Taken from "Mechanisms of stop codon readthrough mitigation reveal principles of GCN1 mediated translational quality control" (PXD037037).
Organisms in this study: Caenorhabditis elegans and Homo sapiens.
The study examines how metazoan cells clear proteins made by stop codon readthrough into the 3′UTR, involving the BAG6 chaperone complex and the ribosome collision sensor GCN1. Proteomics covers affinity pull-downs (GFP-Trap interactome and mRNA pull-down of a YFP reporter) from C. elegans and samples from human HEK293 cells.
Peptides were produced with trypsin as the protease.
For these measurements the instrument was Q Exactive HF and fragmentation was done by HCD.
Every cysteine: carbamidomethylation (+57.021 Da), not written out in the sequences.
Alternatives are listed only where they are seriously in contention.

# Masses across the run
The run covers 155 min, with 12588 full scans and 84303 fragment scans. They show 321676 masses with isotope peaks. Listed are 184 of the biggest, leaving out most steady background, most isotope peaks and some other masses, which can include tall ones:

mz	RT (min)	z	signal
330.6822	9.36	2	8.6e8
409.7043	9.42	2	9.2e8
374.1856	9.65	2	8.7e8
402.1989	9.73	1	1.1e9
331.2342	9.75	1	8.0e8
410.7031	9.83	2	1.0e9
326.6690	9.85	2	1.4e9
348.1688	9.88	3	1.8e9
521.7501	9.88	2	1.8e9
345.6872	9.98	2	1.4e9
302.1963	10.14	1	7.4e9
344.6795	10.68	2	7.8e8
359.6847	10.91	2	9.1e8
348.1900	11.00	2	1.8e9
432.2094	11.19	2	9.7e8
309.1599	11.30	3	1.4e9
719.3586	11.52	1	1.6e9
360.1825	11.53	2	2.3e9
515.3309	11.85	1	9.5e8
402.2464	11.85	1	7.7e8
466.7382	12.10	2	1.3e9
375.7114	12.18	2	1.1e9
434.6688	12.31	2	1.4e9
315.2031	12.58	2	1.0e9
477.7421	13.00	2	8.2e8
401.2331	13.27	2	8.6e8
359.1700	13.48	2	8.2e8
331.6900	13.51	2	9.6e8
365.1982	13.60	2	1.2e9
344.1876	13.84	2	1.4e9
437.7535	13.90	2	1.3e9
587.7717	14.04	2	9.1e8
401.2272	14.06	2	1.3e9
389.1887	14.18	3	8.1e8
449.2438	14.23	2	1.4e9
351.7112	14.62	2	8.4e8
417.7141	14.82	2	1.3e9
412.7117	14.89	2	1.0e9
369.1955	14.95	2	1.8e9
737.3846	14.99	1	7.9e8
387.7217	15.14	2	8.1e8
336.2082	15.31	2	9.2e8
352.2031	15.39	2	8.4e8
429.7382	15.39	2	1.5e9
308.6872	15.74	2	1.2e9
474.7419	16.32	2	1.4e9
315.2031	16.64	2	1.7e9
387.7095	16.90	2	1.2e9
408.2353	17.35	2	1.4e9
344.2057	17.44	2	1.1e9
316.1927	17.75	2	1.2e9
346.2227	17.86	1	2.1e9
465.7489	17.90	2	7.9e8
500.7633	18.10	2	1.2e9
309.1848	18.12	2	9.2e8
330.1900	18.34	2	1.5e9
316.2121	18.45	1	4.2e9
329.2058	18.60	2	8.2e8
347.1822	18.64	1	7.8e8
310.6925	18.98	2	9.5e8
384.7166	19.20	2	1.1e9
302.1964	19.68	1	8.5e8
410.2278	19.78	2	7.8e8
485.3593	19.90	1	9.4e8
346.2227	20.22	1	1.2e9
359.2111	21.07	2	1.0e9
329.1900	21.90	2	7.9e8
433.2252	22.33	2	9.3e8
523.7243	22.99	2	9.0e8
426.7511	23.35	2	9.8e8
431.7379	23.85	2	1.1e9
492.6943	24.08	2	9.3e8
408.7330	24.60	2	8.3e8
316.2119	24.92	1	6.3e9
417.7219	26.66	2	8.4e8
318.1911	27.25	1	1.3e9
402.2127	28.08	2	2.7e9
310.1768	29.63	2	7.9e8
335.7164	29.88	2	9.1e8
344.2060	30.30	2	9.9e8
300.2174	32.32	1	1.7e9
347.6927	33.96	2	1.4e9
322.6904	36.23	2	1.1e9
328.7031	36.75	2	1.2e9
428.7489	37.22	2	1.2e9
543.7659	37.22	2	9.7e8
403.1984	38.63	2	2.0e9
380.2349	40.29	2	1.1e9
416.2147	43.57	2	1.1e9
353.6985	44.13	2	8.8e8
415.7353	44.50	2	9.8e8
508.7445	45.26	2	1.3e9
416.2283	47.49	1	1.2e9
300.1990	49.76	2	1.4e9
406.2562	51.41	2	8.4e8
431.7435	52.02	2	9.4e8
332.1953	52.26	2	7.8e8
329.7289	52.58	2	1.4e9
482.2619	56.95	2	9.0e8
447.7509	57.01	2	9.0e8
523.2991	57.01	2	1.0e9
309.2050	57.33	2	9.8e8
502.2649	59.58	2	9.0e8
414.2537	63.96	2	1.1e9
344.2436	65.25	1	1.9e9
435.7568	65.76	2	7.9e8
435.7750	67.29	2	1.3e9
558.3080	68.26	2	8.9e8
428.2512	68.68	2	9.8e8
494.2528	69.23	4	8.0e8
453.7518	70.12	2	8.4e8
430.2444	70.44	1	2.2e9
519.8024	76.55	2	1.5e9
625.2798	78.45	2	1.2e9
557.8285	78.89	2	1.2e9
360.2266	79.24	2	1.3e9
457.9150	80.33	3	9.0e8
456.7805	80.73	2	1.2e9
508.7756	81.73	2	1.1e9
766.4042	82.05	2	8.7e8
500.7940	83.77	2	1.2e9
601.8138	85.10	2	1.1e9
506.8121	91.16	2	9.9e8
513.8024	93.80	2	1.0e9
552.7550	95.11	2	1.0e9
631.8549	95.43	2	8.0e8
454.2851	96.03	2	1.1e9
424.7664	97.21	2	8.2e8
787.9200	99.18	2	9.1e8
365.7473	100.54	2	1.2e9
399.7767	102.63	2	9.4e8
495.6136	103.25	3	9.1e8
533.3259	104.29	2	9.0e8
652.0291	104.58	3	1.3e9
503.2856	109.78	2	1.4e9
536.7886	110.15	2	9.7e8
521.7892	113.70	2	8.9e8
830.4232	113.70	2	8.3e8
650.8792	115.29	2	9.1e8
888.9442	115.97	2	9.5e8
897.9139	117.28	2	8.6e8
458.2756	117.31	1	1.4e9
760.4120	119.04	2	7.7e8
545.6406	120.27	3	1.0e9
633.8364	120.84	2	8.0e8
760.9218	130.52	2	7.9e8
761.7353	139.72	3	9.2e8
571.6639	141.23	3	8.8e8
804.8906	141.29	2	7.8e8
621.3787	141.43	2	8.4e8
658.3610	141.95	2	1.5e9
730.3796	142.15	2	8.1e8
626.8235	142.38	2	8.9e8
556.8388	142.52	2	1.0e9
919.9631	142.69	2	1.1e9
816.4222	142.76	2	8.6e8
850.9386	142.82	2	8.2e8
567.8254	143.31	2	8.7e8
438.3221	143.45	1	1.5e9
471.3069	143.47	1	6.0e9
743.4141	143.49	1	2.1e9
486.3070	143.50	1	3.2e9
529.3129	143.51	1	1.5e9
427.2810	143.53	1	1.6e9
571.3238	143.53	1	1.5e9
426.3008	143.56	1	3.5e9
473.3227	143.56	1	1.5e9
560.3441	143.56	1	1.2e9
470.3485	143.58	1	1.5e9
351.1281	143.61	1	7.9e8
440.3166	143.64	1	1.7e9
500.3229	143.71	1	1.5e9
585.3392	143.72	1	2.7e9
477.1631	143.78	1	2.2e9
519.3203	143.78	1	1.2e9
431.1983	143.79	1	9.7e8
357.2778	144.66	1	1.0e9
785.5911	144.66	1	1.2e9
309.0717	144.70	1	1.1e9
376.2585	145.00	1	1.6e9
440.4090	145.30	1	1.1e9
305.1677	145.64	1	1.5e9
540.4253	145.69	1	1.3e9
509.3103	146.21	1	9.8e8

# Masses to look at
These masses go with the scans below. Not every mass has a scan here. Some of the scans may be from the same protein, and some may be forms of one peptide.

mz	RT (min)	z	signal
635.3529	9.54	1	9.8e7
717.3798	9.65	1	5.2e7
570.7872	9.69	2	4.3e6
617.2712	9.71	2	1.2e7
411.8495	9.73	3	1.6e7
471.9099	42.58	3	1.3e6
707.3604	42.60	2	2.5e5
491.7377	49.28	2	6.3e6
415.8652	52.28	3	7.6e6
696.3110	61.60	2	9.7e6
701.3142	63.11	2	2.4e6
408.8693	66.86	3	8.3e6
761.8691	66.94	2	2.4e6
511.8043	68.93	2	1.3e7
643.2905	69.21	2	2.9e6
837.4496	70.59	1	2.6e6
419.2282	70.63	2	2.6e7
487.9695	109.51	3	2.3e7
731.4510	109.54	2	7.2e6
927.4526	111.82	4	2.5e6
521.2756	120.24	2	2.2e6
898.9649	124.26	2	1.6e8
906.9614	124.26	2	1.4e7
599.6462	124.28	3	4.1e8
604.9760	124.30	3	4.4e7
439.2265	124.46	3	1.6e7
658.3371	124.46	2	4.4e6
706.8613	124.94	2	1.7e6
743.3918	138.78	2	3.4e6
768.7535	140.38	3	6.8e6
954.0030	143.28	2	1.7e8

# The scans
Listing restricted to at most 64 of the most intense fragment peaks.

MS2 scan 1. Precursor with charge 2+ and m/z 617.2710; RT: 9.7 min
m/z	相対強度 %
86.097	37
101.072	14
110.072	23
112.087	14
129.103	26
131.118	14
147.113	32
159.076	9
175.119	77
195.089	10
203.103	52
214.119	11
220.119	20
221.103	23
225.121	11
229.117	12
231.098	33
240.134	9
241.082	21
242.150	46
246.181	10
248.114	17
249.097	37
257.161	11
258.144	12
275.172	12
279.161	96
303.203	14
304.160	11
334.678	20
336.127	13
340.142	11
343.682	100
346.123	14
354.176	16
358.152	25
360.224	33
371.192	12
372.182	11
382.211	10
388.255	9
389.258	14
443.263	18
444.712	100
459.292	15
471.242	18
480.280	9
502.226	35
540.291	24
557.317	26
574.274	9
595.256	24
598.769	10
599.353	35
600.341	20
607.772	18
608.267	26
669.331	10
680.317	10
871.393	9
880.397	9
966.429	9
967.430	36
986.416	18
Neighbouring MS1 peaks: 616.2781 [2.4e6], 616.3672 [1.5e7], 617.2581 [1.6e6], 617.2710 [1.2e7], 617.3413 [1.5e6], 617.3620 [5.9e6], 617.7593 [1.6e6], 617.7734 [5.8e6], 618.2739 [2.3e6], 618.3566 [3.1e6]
Rank 1: TEDSDEPRER
Chance of being right: 0.99
Ion assignments: 175.119 = y1, 304.160 = y2, 557.317 = y4, 343.682 = y5^2, 444.712 = y7^2, 502.226 = y8^2, 231.098 = b2, 346.123 = b3, 540.291 = y4-NH3, 669.331 = y5-NH3, 334.678 = y5-H2O^2, 871.393 = y7-NH3, 986.416 = y8-NH3, 203.103 = a2, 608.267 = prec-H2O^2, 112.087 = imm R-NH3

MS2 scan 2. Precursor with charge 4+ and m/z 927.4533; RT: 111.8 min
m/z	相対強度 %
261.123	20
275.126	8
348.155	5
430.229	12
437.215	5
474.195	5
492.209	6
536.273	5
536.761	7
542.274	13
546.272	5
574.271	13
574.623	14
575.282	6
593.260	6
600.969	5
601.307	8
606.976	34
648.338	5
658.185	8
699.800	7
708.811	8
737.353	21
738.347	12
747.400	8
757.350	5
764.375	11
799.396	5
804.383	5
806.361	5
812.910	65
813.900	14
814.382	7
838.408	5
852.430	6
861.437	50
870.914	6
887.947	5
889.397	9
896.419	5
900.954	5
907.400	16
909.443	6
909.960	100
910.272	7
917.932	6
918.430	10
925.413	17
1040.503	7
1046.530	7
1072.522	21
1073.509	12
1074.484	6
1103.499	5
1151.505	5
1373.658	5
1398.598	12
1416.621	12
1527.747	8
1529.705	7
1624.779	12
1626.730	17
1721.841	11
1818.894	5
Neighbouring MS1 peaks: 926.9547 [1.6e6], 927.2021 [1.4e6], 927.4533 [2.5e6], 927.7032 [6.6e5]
Rank 1: HHDAIYSTPYSGSPLPYPPPPGTTVPHTPNSTYR at M+2
Chance of being right: 0.90
Ion assignments: 737.353 = y6, 838.408 = y7, 1072.522 = y9, 536.761 = y9^2, 1373.658 = y12, 1527.747 = y14, 764.375 = y14^2, 1624.779 = y15, 812.910 = y15^2, 542.274 = y15^3, 1721.841 = y16, 861.437 = y16^2, 574.623 = y16^3, 1818.894 = y17, 909.960 = y17^2, 606.976 = y17^3, 275.126 = b2, 574.271 = b5, 925.413 = b8, 593.260 = b10^2, 1416.621 = b13, 708.811 = b13^2, 757.350 = b14^2, 1626.730 = b15, 575.282 = b16^3, 804.383 = y15-NH3^2, 852.430 = y16-H2O^2, 900.954 = y17-H2O^2, 806.361 = b7-H2O, 907.400 = b8-H2O, 1398.598 = b13-H2O, 699.800 = b13-H2O^2, 261.123 = int PY, 348.155 = int PYS, 437.215 = int HDAI, 492.209 = int PYSGS

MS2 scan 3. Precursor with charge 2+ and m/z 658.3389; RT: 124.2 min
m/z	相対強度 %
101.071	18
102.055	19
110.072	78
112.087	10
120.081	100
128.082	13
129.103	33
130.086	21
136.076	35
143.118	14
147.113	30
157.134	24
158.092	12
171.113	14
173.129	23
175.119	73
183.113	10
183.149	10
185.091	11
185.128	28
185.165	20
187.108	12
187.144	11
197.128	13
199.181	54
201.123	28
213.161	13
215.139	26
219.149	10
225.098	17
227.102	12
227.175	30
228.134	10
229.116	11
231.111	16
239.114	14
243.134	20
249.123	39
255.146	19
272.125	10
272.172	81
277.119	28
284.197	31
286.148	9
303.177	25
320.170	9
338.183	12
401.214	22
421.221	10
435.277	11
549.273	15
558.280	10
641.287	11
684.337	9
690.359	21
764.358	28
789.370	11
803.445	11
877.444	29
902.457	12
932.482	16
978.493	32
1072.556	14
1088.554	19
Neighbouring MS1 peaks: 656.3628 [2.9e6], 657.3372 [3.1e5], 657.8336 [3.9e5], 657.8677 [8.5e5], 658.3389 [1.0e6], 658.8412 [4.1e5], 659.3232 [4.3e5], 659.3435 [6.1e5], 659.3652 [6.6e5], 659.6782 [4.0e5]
Rank 1: LSHTITFDEPR
Chance of being right: 0.99
Ion assignments: 175.119 = y1, 272.172 = y2, 401.214 = y3, 764.358 = y6, 877.444 = y7, 978.493 = y8, 558.280 = y9^2, 201.123 = b2, 338.183 = b3, 158.092 = y1-NH3, 255.146 = y2-NH3, 549.273 = y9-H2O^2, 183.113 = b2-H2O, 320.170 = b3-H2O, 421.221 = b4-H2O, 173.129 = a2, 187.144 = int TI-CO, 197.128 = int TI-H2O, 215.139 = int TI, 225.098 = int SH, 227.102 = int EP, 231.111 = int TF-H2O, 239.114 = int HT, 249.123 = int TF, 102.055 = imm E, 110.072 = imm H, 112.087 = imm R-NH3, 120.081 = imm F

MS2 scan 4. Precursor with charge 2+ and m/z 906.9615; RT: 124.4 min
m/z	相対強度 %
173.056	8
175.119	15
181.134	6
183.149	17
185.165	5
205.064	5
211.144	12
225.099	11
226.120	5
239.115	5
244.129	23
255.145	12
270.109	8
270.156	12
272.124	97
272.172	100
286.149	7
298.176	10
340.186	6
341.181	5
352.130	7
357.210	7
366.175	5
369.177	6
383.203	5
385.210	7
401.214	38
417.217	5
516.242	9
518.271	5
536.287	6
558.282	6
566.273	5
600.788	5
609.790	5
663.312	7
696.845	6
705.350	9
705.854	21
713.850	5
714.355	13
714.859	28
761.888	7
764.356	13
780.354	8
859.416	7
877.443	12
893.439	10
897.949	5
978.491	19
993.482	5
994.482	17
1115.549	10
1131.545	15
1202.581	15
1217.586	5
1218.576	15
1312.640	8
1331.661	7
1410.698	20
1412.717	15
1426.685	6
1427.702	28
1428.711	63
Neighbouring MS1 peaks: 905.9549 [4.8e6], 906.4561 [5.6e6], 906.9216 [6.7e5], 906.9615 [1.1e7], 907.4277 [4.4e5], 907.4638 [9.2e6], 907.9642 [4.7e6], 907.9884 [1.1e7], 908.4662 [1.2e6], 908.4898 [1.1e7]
Relative to scan 3, this peptide measures about 497.25 Da heavier. Shared peaks include scan 3's y1, y2, y3, y6, y7 and y8.
Rank 1: GDVLPLSH[+15.9949]TITFDEPR
Chance of being right: 0.70
Ion assignments: 175.119 = y1, 272.172 = y2, 401.214 = y3, 516.242 = y4, 663.312 = y5, 764.356 = y6, 877.443 = y7, 978.491 = y8, 1131.545 = y9, 566.273 = y9^2, 1218.576 = y10, 609.790 = y10^2, 1331.661 = y11, 1428.711 = y12, 714.859 = y12^2, 173.056 = b2, 272.124 = b3, 385.210 = b4, 1412.717 = b13, 255.145 = y2-NH3, 383.203 = y3-H2O, 600.788 = y10-H2O^2, 1410.698 = y12-H2O, 705.854 = y12-H2O^2, 244.129 = a3, 897.949 = prec-H2O^2, 183.149 = int LP-CO, 211.144 = int LP, 298.176 = int PLS

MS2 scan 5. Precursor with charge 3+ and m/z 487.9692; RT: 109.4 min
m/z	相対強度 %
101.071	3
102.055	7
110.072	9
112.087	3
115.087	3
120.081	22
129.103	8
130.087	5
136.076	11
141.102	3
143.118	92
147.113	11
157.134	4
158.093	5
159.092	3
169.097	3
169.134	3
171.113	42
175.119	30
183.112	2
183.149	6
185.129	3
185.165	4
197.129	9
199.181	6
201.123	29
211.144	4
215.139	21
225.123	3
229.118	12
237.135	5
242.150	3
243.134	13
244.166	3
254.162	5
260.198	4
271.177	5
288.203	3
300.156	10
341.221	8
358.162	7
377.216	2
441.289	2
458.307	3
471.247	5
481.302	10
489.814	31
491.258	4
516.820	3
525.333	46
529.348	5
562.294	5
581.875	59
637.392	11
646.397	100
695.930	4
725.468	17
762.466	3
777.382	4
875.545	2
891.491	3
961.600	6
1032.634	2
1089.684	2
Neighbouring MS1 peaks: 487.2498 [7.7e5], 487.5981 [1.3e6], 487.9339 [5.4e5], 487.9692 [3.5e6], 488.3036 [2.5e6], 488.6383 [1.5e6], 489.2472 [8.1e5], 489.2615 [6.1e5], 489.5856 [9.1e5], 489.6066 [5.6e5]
Rank 1: AVEIAPRPVAGLLR
Chance of being right: 0.99
Ion assignments: 175.119 = y1, 288.203 = y2, 458.307 = y4, 529.348 = y5, 725.468 = y7, 441.289 = y8^2, 489.814 = y9^2, 525.333 = y10^2, 581.875 = y11^2, 646.397 = y12^2, 695.930 = y13^2, 171.113 = b2, 300.156 = b3, 158.093 = y1-NH3, 271.177 = y2-NH3, 961.600 = y9-NH3, 481.302 = y9-NH3^2, 1032.634 = y10-NH3, 516.820 = y10-NH3^2, 637.392 = y12-H2O^2, 143.118 = a2, 141.102 = int AP-CO, 157.134 = int IA-CO, 169.097 = int AP, 169.134 = int PV-CO, 185.129 = int IA, 197.129 = int PV, 215.139 = int EI-CO, 225.123 = int EI-H2O, 242.150 = int AGL, 243.134 = int EI, 254.162 = int PR, 341.221 = int VAGL, 102.055 = imm E, 112.087 = imm R-NH3
Probable co-eluting peptide: DIELVISQANTTR, charge 3, m/z 487.26; its peaks: 229.118 = b2, 358.162 = b3, 377.216 = y3, 471.247 = b4, 491.258 = y4, 562.294 = y5, 777.382 = y7

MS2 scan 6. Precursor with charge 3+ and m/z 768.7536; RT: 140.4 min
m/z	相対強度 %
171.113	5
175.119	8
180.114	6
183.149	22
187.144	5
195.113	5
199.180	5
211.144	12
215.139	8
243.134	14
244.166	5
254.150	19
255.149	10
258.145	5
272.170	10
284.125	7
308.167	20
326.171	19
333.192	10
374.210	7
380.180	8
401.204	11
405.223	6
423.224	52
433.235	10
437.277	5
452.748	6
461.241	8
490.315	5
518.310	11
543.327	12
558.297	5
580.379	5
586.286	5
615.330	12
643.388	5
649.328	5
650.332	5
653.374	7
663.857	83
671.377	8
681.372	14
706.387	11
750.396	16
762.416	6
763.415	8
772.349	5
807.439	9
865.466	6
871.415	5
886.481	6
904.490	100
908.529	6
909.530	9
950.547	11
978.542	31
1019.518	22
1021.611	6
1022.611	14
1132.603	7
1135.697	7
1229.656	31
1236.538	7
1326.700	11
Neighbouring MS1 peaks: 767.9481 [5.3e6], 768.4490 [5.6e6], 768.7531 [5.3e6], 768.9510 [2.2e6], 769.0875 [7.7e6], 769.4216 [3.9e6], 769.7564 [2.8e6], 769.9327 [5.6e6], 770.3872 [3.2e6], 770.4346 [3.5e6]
Rank 1: IGHPLYSPLPPIDPTYGTIPR
Chance of being right: 0.99
Ion assignments: 175.119 = y1, 272.170 = y2, 543.327 = y5, 706.387 = y6, 807.439 = y7, 904.490 = y8, 452.748 = y8^2, 1019.518 = y9, 1132.603 = y10, 1229.656 = y11, 615.330 = y11^2, 1326.700 = y12, 663.857 = y12^2, 171.113 = b2, 405.223 = b4, 518.310 = b5, 681.372 = b6, 865.466 = b8, 433.235 = b8^2, 978.542 = b9, 255.149 = y2-NH3, 886.481 = y8-H2O, 558.297 = y10-NH3^2, 750.396 = b7-H2O, 490.315 = a5, 653.374 = a6, 950.547 = a9, 183.149 = int PL-CO, 187.144 = int TI-CO, 195.113 = int PP, 211.144 = int PL, 215.139 = int TI, 326.171 = int PID, 374.210 = int PLY, 423.224 = int PPID, 461.241 = int PLYS, 671.377 = int PLYSPL

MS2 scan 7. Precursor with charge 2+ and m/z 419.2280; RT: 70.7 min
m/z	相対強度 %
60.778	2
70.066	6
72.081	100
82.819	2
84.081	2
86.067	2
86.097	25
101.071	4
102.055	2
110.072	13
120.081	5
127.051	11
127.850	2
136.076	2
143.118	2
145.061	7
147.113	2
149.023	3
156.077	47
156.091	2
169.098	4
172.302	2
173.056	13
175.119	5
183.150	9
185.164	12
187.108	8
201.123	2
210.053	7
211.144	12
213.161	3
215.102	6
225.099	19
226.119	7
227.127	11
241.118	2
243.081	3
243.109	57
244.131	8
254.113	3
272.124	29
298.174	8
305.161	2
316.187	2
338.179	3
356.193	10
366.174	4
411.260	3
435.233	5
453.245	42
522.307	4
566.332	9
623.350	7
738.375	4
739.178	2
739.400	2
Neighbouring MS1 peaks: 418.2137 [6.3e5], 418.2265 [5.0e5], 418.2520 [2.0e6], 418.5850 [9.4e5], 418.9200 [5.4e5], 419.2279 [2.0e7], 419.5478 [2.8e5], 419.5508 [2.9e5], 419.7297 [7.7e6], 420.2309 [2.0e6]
Rank 1: GDVLPLSH
Chance of being right: 0.99
Ion assignments: 156.077 = y1, 243.109 = y2, 356.193 = y3, 453.245 = y4, 227.127 = y4^2, 566.332 = y5, 173.056 = b2, 272.124 = b3, 225.099 = y2-H2O, 338.179 = y3-H2O, 435.233 = y4-H2O, 254.113 = b3-H2O, 145.061 = a2, 244.131 = a3, 183.150 = int LP-CO, 185.164 = int VL-CO, 187.108 = int DV-CO, 201.123 = int LS, 211.144 = int LP, 213.161 = int VL, 215.102 = int DV, 298.174 = int PLS, 411.260 = int LPLS, 70.066 = imm P, 72.081 = imm V, 86.097 = imm L/I, 110.072 = imm H

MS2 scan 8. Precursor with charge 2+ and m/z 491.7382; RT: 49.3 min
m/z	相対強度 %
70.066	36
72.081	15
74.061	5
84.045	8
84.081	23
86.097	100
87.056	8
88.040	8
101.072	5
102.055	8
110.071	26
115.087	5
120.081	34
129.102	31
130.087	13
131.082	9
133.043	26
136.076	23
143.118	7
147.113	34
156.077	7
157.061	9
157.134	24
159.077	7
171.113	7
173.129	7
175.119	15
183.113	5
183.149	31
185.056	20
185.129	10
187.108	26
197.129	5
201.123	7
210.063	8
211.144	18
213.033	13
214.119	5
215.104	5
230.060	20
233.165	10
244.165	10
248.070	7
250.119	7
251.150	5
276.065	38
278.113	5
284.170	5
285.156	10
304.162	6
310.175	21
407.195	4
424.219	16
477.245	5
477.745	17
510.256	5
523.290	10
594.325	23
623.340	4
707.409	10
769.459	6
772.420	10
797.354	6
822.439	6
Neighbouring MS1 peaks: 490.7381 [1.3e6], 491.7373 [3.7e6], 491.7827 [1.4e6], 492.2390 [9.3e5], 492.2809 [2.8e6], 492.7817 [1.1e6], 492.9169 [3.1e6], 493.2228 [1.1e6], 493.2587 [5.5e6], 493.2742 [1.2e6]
Rank 1: CDIAVNYK
Chance of being right: 0.99
Ion assignments: 147.113 = y1, 310.175 = y2, 424.219 = y3, 523.290 = y4, 594.325 = y5, 707.409 = y6, 822.439 = y7, 276.065 = b2, 129.102 = y1-H2O, 130.087 = y1-NH3, 407.195 = y3-NH3, 133.043 = a1, 248.070 = a2, 285.156 = int AVN, 72.081 = imm V, 84.081 = imm K-NH3, 86.097 = imm L/I, 87.056 = imm N, 88.040 = imm D, 136.076 = imm Y

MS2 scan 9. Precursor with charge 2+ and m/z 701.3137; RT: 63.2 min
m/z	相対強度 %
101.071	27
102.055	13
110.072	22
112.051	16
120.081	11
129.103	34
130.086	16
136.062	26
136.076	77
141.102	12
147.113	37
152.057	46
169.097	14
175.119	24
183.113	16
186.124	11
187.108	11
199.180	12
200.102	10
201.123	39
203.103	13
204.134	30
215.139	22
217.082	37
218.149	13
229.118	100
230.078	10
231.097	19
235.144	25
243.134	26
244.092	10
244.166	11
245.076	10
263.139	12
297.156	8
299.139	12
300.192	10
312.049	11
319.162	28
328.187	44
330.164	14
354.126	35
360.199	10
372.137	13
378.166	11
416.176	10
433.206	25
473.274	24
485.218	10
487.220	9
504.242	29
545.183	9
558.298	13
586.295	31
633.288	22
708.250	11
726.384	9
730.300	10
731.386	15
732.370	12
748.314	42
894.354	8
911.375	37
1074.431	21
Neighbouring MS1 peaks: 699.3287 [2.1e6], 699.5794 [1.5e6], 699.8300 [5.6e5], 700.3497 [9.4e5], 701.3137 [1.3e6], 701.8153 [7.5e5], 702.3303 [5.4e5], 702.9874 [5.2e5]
Rank 1: unassigned

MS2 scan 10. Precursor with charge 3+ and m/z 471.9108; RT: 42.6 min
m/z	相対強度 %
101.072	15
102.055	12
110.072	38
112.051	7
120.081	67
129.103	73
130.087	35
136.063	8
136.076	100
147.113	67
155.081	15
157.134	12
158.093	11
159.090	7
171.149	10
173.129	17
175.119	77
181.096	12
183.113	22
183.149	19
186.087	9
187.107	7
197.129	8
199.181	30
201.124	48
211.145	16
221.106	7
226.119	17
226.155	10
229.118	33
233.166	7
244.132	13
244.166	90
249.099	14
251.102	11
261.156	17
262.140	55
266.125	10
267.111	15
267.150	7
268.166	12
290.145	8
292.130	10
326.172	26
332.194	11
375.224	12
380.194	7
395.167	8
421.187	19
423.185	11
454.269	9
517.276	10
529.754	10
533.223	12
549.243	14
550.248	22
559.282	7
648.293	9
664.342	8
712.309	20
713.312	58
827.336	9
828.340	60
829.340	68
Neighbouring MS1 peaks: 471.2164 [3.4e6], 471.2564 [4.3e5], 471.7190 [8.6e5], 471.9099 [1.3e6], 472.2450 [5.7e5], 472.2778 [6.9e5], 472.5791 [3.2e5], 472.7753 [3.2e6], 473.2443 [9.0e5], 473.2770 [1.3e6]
Rank 1: LLEHQEFGQANK
Chance of being right: 0.99
Ion assignments: 147.113 = y1, 261.156 = y2, 332.194 = y3, 517.276 = y5, 664.342 = y6, 529.754 = y9^2, 129.103 = y1-H2O, 130.087 = y1-NH3, 244.132 = y2-NH3, 199.181 = a2, 380.194 = int LEH, 395.167 = int EHQ, 101.072 = imm Q, 102.055 = imm E, 110.072 = imm H, 120.081 = imm F

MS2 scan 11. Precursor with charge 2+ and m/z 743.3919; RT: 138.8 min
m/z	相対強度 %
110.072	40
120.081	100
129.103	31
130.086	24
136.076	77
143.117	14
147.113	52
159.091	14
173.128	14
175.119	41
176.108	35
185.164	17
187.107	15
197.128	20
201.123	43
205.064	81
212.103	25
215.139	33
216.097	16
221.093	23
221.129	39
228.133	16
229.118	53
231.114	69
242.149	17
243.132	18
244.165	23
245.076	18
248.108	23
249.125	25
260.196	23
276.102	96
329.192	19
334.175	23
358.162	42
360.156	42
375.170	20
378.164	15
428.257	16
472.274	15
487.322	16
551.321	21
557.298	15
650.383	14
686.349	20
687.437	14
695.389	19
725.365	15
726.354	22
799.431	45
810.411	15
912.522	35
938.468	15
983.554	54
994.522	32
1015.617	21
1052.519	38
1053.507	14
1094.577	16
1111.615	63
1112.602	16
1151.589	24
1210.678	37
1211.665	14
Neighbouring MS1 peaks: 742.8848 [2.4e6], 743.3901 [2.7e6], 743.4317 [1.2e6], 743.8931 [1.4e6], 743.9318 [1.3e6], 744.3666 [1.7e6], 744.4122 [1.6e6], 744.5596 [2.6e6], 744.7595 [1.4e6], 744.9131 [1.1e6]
Rank 1: M[+15.9949]GAVQAILEEVGPR
Chance of being right: 0.99
Ion assignments: 175.119 = y1, 329.192 = y3, 428.257 = y4, 557.298 = y5, 686.349 = y6, 799.431 = y7, 912.522 = y8, 983.554 = y9, 1111.615 = y10, 1210.678 = y11, 205.064 = b2, 276.102 = b3, 375.170 = b4, 1094.577 = y10-NH3, 212.103 = b3-CH4SO, 994.522 = b10-CH4SO, 248.108 = a3, 228.133 = int GAV
Probable co-eluting peptide: IDELSQLTVVQLK, charge 2, m/z 743.43; its peaks: 147.113 = y1, 229.118 = b2, 260.196 = y2, 358.162 = b3, 487.322 = y4, 687.437 = y6, 1015.617 = y9

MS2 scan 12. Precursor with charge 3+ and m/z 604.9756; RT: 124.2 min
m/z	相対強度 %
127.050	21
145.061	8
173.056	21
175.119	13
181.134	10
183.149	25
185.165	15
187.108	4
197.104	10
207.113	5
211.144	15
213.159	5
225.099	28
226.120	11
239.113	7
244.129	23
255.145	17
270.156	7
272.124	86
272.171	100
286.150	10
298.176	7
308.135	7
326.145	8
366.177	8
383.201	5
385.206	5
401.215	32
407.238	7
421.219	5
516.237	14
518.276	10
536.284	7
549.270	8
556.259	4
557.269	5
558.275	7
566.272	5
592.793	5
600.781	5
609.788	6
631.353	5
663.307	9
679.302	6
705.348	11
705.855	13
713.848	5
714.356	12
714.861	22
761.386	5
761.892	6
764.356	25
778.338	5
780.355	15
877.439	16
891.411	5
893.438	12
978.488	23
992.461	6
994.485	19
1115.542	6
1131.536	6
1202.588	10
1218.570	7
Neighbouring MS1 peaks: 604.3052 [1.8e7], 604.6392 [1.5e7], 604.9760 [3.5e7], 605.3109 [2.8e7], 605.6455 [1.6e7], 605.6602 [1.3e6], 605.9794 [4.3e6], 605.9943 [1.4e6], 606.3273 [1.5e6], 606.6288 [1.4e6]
Compared with scan 3, this peptide measures about 497.24 Da heavier. Shared peaks include scan 3's y1, y2, y3, y6, y7 and y8.
Rank 1: GDVLPLSH[+15.9949]TITFDEPR
Chance of being right: 0.65
Ion assignments: 175.119 = y1, 272.171 = y2, 401.215 = y3, 516.237 = y4, 663.307 = y5, 764.356 = y6, 877.439 = y7, 978.488 = y8, 1131.536 = y9, 566.272 = y9^2, 1218.570 = y10, 609.788 = y10^2, 714.861 = y12^2, 173.056 = b2, 272.124 = b3, 385.206 = b4, 255.145 = y2-NH3, 383.201 = y3-H2O, 557.269 = y9-H2O^2, 600.781 = y10-H2O^2, 705.855 = y12-H2O^2, 145.061 = a2, 244.129 = a3, 183.149 = int LP-CO, 185.165 = int VL-CO, 211.144 = int LP, 213.159 = int VL, 298.176 = int PLS

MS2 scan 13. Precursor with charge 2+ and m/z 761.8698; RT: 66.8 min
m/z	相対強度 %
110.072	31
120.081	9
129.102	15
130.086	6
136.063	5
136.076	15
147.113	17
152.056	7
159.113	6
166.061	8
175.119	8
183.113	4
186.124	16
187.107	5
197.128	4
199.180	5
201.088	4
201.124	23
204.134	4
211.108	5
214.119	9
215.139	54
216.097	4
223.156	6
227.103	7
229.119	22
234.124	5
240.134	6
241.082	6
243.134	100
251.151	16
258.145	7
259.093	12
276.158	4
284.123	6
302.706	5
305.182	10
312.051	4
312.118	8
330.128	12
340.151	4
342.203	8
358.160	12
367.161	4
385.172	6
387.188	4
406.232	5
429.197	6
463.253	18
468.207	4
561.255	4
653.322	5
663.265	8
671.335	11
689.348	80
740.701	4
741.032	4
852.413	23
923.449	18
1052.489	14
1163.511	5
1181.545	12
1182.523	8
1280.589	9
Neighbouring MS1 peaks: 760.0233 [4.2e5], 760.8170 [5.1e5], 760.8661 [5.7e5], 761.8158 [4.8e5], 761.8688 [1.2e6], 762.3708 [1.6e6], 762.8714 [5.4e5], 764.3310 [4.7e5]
Rank 1: IEVEEAYPEGTTGK
Chance of being right: 0.99
Ion assignments: 147.113 = y1, 204.134 = y2, 305.182 = y3, 406.232 = y4, 463.253 = y5, 689.348 = y7, 852.413 = y8, 923.449 = y9, 1052.489 = y10, 1181.545 = y11, 1280.589 = y12, 243.134 = b2, 342.203 = b3, 671.335 = b6, 129.102 = y1-H2O, 130.086 = y1-NH3, 186.124 = y2-H2O, 187.107 = y2-NH3, 1163.511 = y11-H2O, 653.322 = b6-H2O, 215.139 = a2, 201.088 = int EA, 201.124 = int EV-CO, 211.108 = int EV-H2O, 227.103 = int PE, 229.119 = int EV, 241.082 = int EE-H2O, 259.093 = int EE, 284.123 = int PEG, 312.118 = int EEA-H2O, 330.128 = int EEA, 340.151 = int EVE-H2O, 358.160 = int EVE, 385.172 = int PEGT, 429.197 = int VEEA, 136.076 = imm Y

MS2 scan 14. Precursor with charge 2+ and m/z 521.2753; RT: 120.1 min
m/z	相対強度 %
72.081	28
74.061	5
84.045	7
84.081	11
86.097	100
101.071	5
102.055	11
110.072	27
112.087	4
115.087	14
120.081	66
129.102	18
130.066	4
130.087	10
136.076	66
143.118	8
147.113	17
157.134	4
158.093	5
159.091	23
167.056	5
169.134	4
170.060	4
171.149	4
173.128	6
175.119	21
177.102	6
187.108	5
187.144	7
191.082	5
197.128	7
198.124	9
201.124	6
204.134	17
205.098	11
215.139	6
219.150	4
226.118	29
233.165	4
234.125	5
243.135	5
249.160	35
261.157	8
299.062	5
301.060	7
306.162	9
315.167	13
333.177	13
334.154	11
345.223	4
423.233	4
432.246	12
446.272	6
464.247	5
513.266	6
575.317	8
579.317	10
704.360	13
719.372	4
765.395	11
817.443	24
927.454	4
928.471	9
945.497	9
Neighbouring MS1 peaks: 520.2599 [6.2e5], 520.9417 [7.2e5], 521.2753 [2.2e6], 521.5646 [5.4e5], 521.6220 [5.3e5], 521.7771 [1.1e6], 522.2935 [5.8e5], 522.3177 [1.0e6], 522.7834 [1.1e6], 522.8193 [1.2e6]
Rank 1: LYWFVEGK
Chance of being right: 0.99
Ion assignments: 147.113 = y1, 204.134 = y2, 333.177 = y3, 432.246 = y4, 579.317 = y5, 765.395 = y6, 129.102 = y1-H2O, 130.087 = y1-NH3, 187.108 = y2-NH3, 315.167 = y3-H2O, 249.160 = a2, 306.162 = int WF-CO, 334.154 = int WF, 72.081 = imm V, 84.045 = imm E-H2O, 84.081 = imm K-NH3, 86.097 = imm L/I, 102.055 = imm E, 120.081 = imm F, 136.076 = imm Y, 159.091 = imm W

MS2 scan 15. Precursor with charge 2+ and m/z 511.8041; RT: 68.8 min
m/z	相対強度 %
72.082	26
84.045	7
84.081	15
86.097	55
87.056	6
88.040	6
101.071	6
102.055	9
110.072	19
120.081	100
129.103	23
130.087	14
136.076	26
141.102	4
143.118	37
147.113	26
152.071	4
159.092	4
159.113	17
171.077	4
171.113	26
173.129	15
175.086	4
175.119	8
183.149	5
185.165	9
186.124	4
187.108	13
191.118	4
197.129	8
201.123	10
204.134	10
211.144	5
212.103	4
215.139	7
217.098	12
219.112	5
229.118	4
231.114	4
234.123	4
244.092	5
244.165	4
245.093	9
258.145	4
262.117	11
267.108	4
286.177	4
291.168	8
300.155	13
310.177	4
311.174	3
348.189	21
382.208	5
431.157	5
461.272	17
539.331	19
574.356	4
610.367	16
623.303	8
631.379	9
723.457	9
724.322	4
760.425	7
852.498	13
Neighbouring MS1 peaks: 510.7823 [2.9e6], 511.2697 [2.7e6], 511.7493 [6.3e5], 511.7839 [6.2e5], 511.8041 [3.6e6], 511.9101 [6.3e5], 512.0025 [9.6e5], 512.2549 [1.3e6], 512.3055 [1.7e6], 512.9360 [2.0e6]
Relative to scan 5, the neutral mass is about 439.29 Da lighter. Shared peaks include scan 5's b2 and b3. Moved by the same mass: that scan's y7 to 286.177 (y3 here).
Rank 1: AVEIAPRPVA
Chance of being right: 0.99
Ion assignments: 286.177 = y3, 539.331 = y5, 610.367 = y6, 723.457 = y7, 852.498 = y8, 171.113 = b2, 300.155 = b3, 143.118 = a2, 72.082 = imm V, 84.045 = imm E-H2O, 86.097 = imm L/I, 102.055 = imm E

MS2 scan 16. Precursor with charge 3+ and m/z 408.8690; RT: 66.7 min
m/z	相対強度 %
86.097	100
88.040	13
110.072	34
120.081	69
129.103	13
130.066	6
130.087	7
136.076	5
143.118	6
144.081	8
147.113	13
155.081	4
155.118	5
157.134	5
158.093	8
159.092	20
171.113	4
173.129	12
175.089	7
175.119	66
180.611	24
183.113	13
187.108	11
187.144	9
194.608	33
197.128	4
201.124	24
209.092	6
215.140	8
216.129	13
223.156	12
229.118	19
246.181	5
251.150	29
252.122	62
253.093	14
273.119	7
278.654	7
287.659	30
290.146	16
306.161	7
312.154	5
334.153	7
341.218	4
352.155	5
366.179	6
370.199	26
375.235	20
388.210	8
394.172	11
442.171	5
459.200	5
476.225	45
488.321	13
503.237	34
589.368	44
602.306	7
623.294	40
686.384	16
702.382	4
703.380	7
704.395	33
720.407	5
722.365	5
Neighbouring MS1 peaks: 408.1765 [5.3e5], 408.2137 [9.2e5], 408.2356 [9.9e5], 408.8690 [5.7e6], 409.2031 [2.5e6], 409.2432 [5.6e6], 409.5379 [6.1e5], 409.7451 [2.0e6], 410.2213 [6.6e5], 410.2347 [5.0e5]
Rank 1: HLHDVFWDR
Chance of being right: 0.99
Ion assignments: 175.119 = y1, 290.146 = y2, 476.225 = y3, 623.294 = y4, 312.154 = y4^2, 722.365 = y5, 251.150 = b2, 388.210 = b3, 194.608 = b3^2, 503.237 = b4, 252.122 = b4^2, 602.306 = b5, 158.093 = y1-NH3, 273.119 = y2-NH3, 459.200 = y3-NH3, 370.199 = b3-H2O, 223.156 = a2, 253.093 = int HD, 306.161 = int FW-CO, 334.153 = int FW, 366.179 = int LHD, 86.097 = imm L/I, 88.040 = imm D, 110.072 = imm H, 120.081 = imm F, 159.092 = imm W

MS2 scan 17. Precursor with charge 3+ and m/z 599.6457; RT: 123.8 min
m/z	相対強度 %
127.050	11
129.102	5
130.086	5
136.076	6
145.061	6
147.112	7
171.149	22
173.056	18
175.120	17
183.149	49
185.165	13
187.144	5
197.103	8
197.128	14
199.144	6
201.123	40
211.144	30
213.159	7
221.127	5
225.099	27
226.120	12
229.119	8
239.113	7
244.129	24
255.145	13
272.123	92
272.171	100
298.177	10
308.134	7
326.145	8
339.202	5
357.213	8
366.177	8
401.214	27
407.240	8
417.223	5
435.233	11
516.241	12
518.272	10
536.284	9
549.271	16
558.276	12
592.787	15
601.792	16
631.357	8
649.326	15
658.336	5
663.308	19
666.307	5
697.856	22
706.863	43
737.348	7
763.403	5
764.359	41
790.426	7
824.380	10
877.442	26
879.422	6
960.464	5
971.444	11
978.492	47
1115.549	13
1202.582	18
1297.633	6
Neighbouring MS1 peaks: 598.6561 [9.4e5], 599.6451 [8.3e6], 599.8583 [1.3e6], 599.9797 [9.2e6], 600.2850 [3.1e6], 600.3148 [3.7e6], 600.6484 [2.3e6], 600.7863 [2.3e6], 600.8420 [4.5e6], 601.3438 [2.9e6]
Relative to scan 3, this peptide measures about 481.25 Da heavier. The peaks in common include scan 3's y1, y2, y3, y6, y7, y8 and y9^2.
Rank 1: GDVLPLSHTITFDEPR
Chance of being right: 0.99
Ion assignments: 175.120 = y1, 272.171 = y2, 401.214 = y3, 516.241 = y4, 663.308 = y5, 764.359 = y6, 877.442 = y7, 978.492 = y8, 1115.549 = y9, 558.276 = y9^2, 1202.582 = y10, 601.792 = y10^2, 658.336 = y11^2, 706.863 = y12^2, 763.403 = y13^2, 173.056 = b2, 272.123 = b3, 255.145 = y2-NH3, 549.271 = y9-H2O^2, 592.787 = y10-H2O^2, 649.326 = y11-H2O^2, 697.856 = y12-H2O^2, 145.061 = a2, 244.129 = a3, 183.149 = int LP-CO, 185.165 = int VL-CO, 197.103 = int SH-CO, 201.123 = int LS, 211.144 = int LP, 213.159 = int VL, 225.099 = int SH, 239.113 = int HT, 298.177 = int PLS, 308.134 = int SHT-H2O, 326.145 = int SHT, 435.233 = int PLSH, 536.284 = int PLSHT
Probable co-eluting peptide: DIFSAFDEQK, charge 2, m/z 600.29; its peaks: 147.112 = y1, 229.119 = b2, 666.307 = y5, 737.348 = y6, 824.380 = y7, 971.444 = y8

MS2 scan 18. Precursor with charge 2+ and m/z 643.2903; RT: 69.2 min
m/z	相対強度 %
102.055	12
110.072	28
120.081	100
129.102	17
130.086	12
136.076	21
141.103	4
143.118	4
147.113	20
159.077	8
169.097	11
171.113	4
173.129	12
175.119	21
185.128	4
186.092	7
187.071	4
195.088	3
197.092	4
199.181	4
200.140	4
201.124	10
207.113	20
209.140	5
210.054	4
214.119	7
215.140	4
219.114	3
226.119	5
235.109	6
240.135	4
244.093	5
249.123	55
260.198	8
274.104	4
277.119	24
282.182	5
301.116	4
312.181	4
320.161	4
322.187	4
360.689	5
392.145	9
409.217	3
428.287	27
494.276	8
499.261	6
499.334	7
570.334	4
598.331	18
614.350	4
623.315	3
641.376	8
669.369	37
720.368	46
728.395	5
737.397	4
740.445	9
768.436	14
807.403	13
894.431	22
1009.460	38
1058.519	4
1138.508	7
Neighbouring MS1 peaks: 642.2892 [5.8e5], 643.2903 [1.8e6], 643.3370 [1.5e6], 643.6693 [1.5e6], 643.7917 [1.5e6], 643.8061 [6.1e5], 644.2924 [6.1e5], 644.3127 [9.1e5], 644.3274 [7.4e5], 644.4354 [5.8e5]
Rank 1: FEDSSPETAFR
Chance of being right: 0.99
Ion assignments: 175.119 = y1, 322.187 = y2, 494.276 = y4, 623.315 = y5, 720.368 = y6, 360.689 = y6^2, 807.403 = y7, 894.431 = y8, 1009.460 = y9, 1138.508 = y10, 277.119 = b2, 392.145 = b3, 249.123 = a2, 219.114 = int AF, 320.161 = int TAF, 102.055 = imm E, 120.081 = imm F
Probable co-eluting peptide: NREVVAVTGDGTNDAPALK, charge 3, m/z 643.00; its peaks: 147.113 = y1, 260.198 = y2, 428.287 = y4, 499.261 = b4, 598.331 = b5, 614.350 = y6, 669.369 = b6, 728.395 = y7, 768.436 = b7, 1058.519 = y11

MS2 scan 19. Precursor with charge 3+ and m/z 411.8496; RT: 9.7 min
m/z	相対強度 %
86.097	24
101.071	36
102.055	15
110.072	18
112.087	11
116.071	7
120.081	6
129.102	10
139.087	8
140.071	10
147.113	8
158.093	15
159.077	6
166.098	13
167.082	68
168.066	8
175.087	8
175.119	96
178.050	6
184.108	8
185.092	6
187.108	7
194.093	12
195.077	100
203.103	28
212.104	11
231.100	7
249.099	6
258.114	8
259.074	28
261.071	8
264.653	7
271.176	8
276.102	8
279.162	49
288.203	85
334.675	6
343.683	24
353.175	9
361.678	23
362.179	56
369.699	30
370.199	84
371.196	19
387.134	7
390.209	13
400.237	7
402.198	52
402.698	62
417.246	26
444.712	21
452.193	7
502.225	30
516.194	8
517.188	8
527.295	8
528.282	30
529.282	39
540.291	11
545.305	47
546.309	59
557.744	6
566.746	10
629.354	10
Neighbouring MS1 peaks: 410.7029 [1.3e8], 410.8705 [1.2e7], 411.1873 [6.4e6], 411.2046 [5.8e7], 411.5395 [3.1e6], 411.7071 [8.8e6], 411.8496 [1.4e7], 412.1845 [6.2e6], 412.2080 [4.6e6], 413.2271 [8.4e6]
Same neutral mass as scan 1, in a different charge state and at about the same time. Shared peaks include scan 1's b2, y1, y5^2, y7^2 and y8^2.
Rank 1: TEDSDEPRER
Chance of being right: 0.99
Ion assignments: 175.119 = y1, 279.162 = y4^2, 343.683 = y5^2, 444.712 = y7^2, 502.225 = y8^2, 566.746 = y9^2, 231.100 = b2, 158.093 = y1-NH3, 540.291 = y4-NH3, 334.675 = y5-H2O^2, 557.744 = y9-H2O^2, 203.103 = a2, 102.055 = imm E, 112.087 = imm R-NH3

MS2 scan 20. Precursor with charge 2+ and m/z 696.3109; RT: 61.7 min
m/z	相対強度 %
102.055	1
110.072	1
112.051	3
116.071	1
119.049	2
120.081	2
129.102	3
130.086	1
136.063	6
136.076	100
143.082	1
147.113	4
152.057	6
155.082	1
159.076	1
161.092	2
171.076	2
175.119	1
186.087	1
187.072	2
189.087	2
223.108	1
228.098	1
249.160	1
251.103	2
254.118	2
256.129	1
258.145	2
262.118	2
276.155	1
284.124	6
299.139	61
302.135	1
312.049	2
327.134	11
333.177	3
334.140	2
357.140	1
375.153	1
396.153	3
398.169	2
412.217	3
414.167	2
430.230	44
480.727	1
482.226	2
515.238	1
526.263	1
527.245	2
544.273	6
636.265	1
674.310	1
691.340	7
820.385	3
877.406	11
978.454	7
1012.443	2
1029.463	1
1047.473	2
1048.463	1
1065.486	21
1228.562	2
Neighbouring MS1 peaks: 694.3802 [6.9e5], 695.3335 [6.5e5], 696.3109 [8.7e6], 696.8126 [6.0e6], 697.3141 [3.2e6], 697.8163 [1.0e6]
Rank 1: YYSTGEFNPGEK
Chance of being right: 0.99
Ion assignments: 147.113 = y1, 276.155 = y2, 333.177 = y3, 430.230 = y4, 544.273 = y5, 691.340 = y6, 820.385 = y7, 877.406 = y8, 978.454 = y9, 1065.486 = y10, 327.134 = b2, 414.167 = b3, 129.102 = y1-H2O, 130.086 = y1-NH3, 258.145 = y2-H2O, 412.217 = y4-H2O, 526.263 = y5-H2O, 527.245 = y5-NH3, 674.310 = y6-NH3, 480.727 = y9-H2O^2, 1047.473 = y10-H2O, 1048.463 = y10-NH3, 396.153 = b3-H2O, 299.139 = a2, 155.082 = int PG, 159.076 = int TG, 161.092 = int ST-CO, 171.076 = int ST-H2O, 187.072 = int GE, 189.087 = int ST, 223.108 = int YS-CO, 251.103 = int YS, 262.118 = int FN, 284.124 = int PGE, 334.140 = int GEF, 375.153 = int STGE, 398.169 = int NPGE, 102.055 = imm E, 120.081 = imm F, 136.076 = imm Y

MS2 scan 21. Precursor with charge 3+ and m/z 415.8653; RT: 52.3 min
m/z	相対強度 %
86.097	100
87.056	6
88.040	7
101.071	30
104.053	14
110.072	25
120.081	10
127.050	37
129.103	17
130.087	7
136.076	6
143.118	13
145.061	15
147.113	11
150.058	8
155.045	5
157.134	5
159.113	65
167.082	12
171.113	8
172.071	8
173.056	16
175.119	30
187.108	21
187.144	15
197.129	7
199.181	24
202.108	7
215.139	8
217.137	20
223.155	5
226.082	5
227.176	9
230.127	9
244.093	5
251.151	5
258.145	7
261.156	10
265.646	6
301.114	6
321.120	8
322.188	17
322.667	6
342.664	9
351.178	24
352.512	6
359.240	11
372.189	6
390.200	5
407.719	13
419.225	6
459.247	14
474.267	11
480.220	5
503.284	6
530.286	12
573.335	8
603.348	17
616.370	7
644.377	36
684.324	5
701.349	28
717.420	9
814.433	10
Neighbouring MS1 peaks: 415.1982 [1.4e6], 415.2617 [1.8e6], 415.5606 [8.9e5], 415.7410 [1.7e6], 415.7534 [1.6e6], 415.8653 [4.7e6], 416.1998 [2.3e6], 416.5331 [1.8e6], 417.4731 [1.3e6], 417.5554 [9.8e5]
Rank 1: GN[+0.9840]QMLGNAHFR
Chance of being right: 0.70
Lower-ranked matches: GNQ[+0.9840]MLGNAHFR, probability 0.30
These differ only in where the modification sits.
Ion assignments, assuming the first: 175.119 = y1, 322.188 = y2, 459.247 = y3, 230.127 = y3^2, 530.286 = y4, 265.646 = y4^2, 322.667 = y5^2, 701.349 = y6, 351.178 = y6^2, 814.433 = y7, 407.719 = y7^2, 173.056 = b2, 301.114 = b3, 684.324 = y6-NH3, 342.664 = y6-NH3^2, 155.045 = b2-H2O, 145.061 = a2, 143.118 = int LG-CO, 171.113 = int LG, 172.071 = int GN, 244.093 = int N[+0.9840]Q, 86.097 = imm L/I, 87.056 = imm N, 101.071 = imm Q, 104.053 = imm M, 110.072 = imm H, 120.081 = imm F

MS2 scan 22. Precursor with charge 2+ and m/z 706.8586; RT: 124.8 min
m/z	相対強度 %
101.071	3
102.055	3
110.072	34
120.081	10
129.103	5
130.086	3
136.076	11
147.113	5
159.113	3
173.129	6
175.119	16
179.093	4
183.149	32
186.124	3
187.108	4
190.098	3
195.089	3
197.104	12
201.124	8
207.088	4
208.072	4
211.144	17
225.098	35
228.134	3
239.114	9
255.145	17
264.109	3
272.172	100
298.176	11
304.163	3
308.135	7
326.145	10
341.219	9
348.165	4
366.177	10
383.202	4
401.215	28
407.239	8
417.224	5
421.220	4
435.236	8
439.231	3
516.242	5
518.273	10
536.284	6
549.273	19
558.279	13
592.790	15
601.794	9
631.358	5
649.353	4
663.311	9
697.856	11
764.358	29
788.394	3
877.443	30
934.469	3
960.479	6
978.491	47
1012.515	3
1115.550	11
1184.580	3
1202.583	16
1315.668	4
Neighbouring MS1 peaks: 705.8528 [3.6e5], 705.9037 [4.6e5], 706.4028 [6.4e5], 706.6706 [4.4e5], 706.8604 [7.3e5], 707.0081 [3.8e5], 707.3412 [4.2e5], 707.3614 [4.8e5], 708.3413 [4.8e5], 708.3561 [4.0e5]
Compared with scan 3, the neutral mass is about 97.04 Da heavier. Recurring here: scan 3's y1, y2, y3, y6, y7, y8 and y9^2.
Rank 1: PLSHTITFDEPR
Chance of being right: 0.90
Ion assignments: 175.119 = y1, 272.172 = y2, 401.215 = y3, 516.242 = y4, 663.311 = y5, 764.358 = y6, 877.443 = y7, 978.491 = y8, 1115.550 = y9, 558.279 = y9^2, 1202.583 = y10, 601.794 = y10^2, 1315.668 = y11, 211.144 = b2, 298.176 = b3, 435.236 = b4, 536.284 = b5, 1012.515 = b9, 255.145 = y2-NH3, 383.202 = y3-H2O, 960.479 = y8-H2O, 549.273 = y9-H2O^2, 1184.580 = y10-H2O, 592.790 = y10-H2O^2, 417.224 = b4-H2O, 518.273 = b5-H2O, 631.358 = b6-H2O, 183.149 = a2, 407.239 = a4, 697.856 = prec-H2O^2, 173.129 = int LS-CO, 197.104 = int SH-CO, 201.124 = int LS, 207.088 = int SH-H2O, 225.098 = int SH, 239.114 = int HT, 308.135 = int SHT-H2O, 326.145 = int SHT, 439.231 = int LSHT, 102.055 = imm E, 110.072 = imm H, 120.081 = imm F

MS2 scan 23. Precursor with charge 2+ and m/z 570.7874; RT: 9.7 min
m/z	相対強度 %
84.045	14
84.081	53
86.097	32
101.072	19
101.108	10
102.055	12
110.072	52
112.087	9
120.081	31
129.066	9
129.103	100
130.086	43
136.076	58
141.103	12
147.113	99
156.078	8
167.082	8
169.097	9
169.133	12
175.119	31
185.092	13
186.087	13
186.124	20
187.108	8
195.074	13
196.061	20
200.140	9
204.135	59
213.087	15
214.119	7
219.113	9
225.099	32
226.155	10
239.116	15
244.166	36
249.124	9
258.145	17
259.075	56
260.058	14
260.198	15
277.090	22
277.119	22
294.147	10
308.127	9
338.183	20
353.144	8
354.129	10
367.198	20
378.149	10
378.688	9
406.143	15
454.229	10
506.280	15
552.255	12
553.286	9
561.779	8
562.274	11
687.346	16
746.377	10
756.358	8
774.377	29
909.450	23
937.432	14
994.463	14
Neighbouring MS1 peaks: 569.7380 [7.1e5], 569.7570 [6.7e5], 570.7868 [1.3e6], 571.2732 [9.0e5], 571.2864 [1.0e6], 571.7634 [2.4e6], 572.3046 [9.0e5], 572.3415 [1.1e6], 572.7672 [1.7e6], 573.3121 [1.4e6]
Rank 1: RVESSQSYGK
Chance of being right: 0.99
Ion assignments: 147.113 = y1, 204.135 = y2, 367.198 = y3, 454.229 = y4, 756.358 = y7, 687.346 = b6, 774.377 = b7, 937.432 = b8, 994.463 = b9, 129.103 = y1-H2O, 130.086 = y1-NH3, 186.124 = y2-H2O, 187.108 = y2-NH3, 378.688 = b7-H2O^2, 746.377 = a7, 909.450 = a8, 561.779 = prec-H2O^2, 562.274 = prec-NH3^2, 308.127 = int SYG, 84.045 = imm E-H2O, 84.081 = imm K-NH3, 101.072 = imm Q, 101.108 = imm K, 102.055 = imm E, 112.087 = imm R-NH3, 136.076 = imm Y

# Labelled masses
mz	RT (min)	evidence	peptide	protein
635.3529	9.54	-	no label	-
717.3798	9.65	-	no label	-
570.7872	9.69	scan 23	RVESSQSYGK	acl-14
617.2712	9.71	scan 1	TEDSDEPRER	acl-14
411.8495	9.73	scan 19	TEDSDEPRER	acl-14
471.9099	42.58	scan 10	LLEHQEFGQANK	rha-1
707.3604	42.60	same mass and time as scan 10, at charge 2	LLEHQEFGQANK	rha-1
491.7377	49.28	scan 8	CDIAVNYK	acl-14
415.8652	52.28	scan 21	GN[+0.9840]QMLGNAHFR (site uncertain)	rpl-13
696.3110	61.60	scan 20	YYSTGEFNPGEK	acl-14
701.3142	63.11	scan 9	no label	-
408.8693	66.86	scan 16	HLHDVFWDR	acl-14
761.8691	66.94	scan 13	IEVEEAYPEGTTGK	Acyl-coenzyme A thioesterase 1-like (Q9GYN3)
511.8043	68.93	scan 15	AVEIAPRPVA	rpl-13
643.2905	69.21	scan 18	FEDSSPETAFR	Acyl-coenzyme A thioesterase 1-like (Q9GYN3)
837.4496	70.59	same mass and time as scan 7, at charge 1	GDVLPLSH	rpl-13
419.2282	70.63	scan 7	GDVLPLSH	rpl-13
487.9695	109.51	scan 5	AVEIAPRPVAGLLR	rpl-13
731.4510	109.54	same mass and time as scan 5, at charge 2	AVEIAPRPVAGLLR	rpl-13
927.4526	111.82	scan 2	HHDAIYSTPYSGSPLPYPPPPGTTVPHTPNSTYR at M+2	C30F12.5
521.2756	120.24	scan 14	LYWFVEGK	acl-14
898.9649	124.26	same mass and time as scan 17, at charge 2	GDVLPLSHTITFDEPR	rpl-13
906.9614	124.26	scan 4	GDVLPLSH[+15.9949]TITFDEPR (uncertain)	rpl-13, if the peptide is right
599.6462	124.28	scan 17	GDVLPLSHTITFDEPR	rpl-13
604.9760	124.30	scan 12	GDVLPLSH[+15.9949]TITFDEPR (uncertain)	rpl-13, if the peptide is right
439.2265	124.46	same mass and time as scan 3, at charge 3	LSHTITFDEPR	rpl-13
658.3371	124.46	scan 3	LSHTITFDEPR	rpl-13
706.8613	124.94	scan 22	PLSHTITFDEPR	rpl-13
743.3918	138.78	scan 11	M[+15.9949]GAVQAILEEVGPR	acl-14
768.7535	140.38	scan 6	IGHPLYSPLPPIDPTYGTIPR	C30F12.5
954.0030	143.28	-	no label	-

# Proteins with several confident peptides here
- Scans 1, 8, 11, 14, 16, 19, 20 and 23: 7 peptides of Phospholipid/glycerol acyltransferase domain-containing protein (acl-14, A0A486WXW2). These scans cover residues 77-84, 191-199, 216-225, 240-263, 320-327 and 360-371 of its 417 residues.
- Scans 2 and 6: 2 peptides of AbLIM_anchor domain-containing protein (C30F12.5, H2KZ48). These scans cover residues 262-295 and 323-343 of its 385 residues.
- Scans 3, 5, 7, 15, 17, 21 and 22: 7 peptides of Large ribosomal subunit protein eL13 (rpl-13, P91128). These scans cover residues 5-15, 43-56 and 152-167 of its 207 residues. Scans 4 and 12 may belong here too.
- Scans 13 and 18: 2 peptides of Acyl-coenzyme A thioesterase 1-like (CELE_K05B2.4, Q9GYN3). These scans cover residues 133-146 and 316-326 of its 431 residues.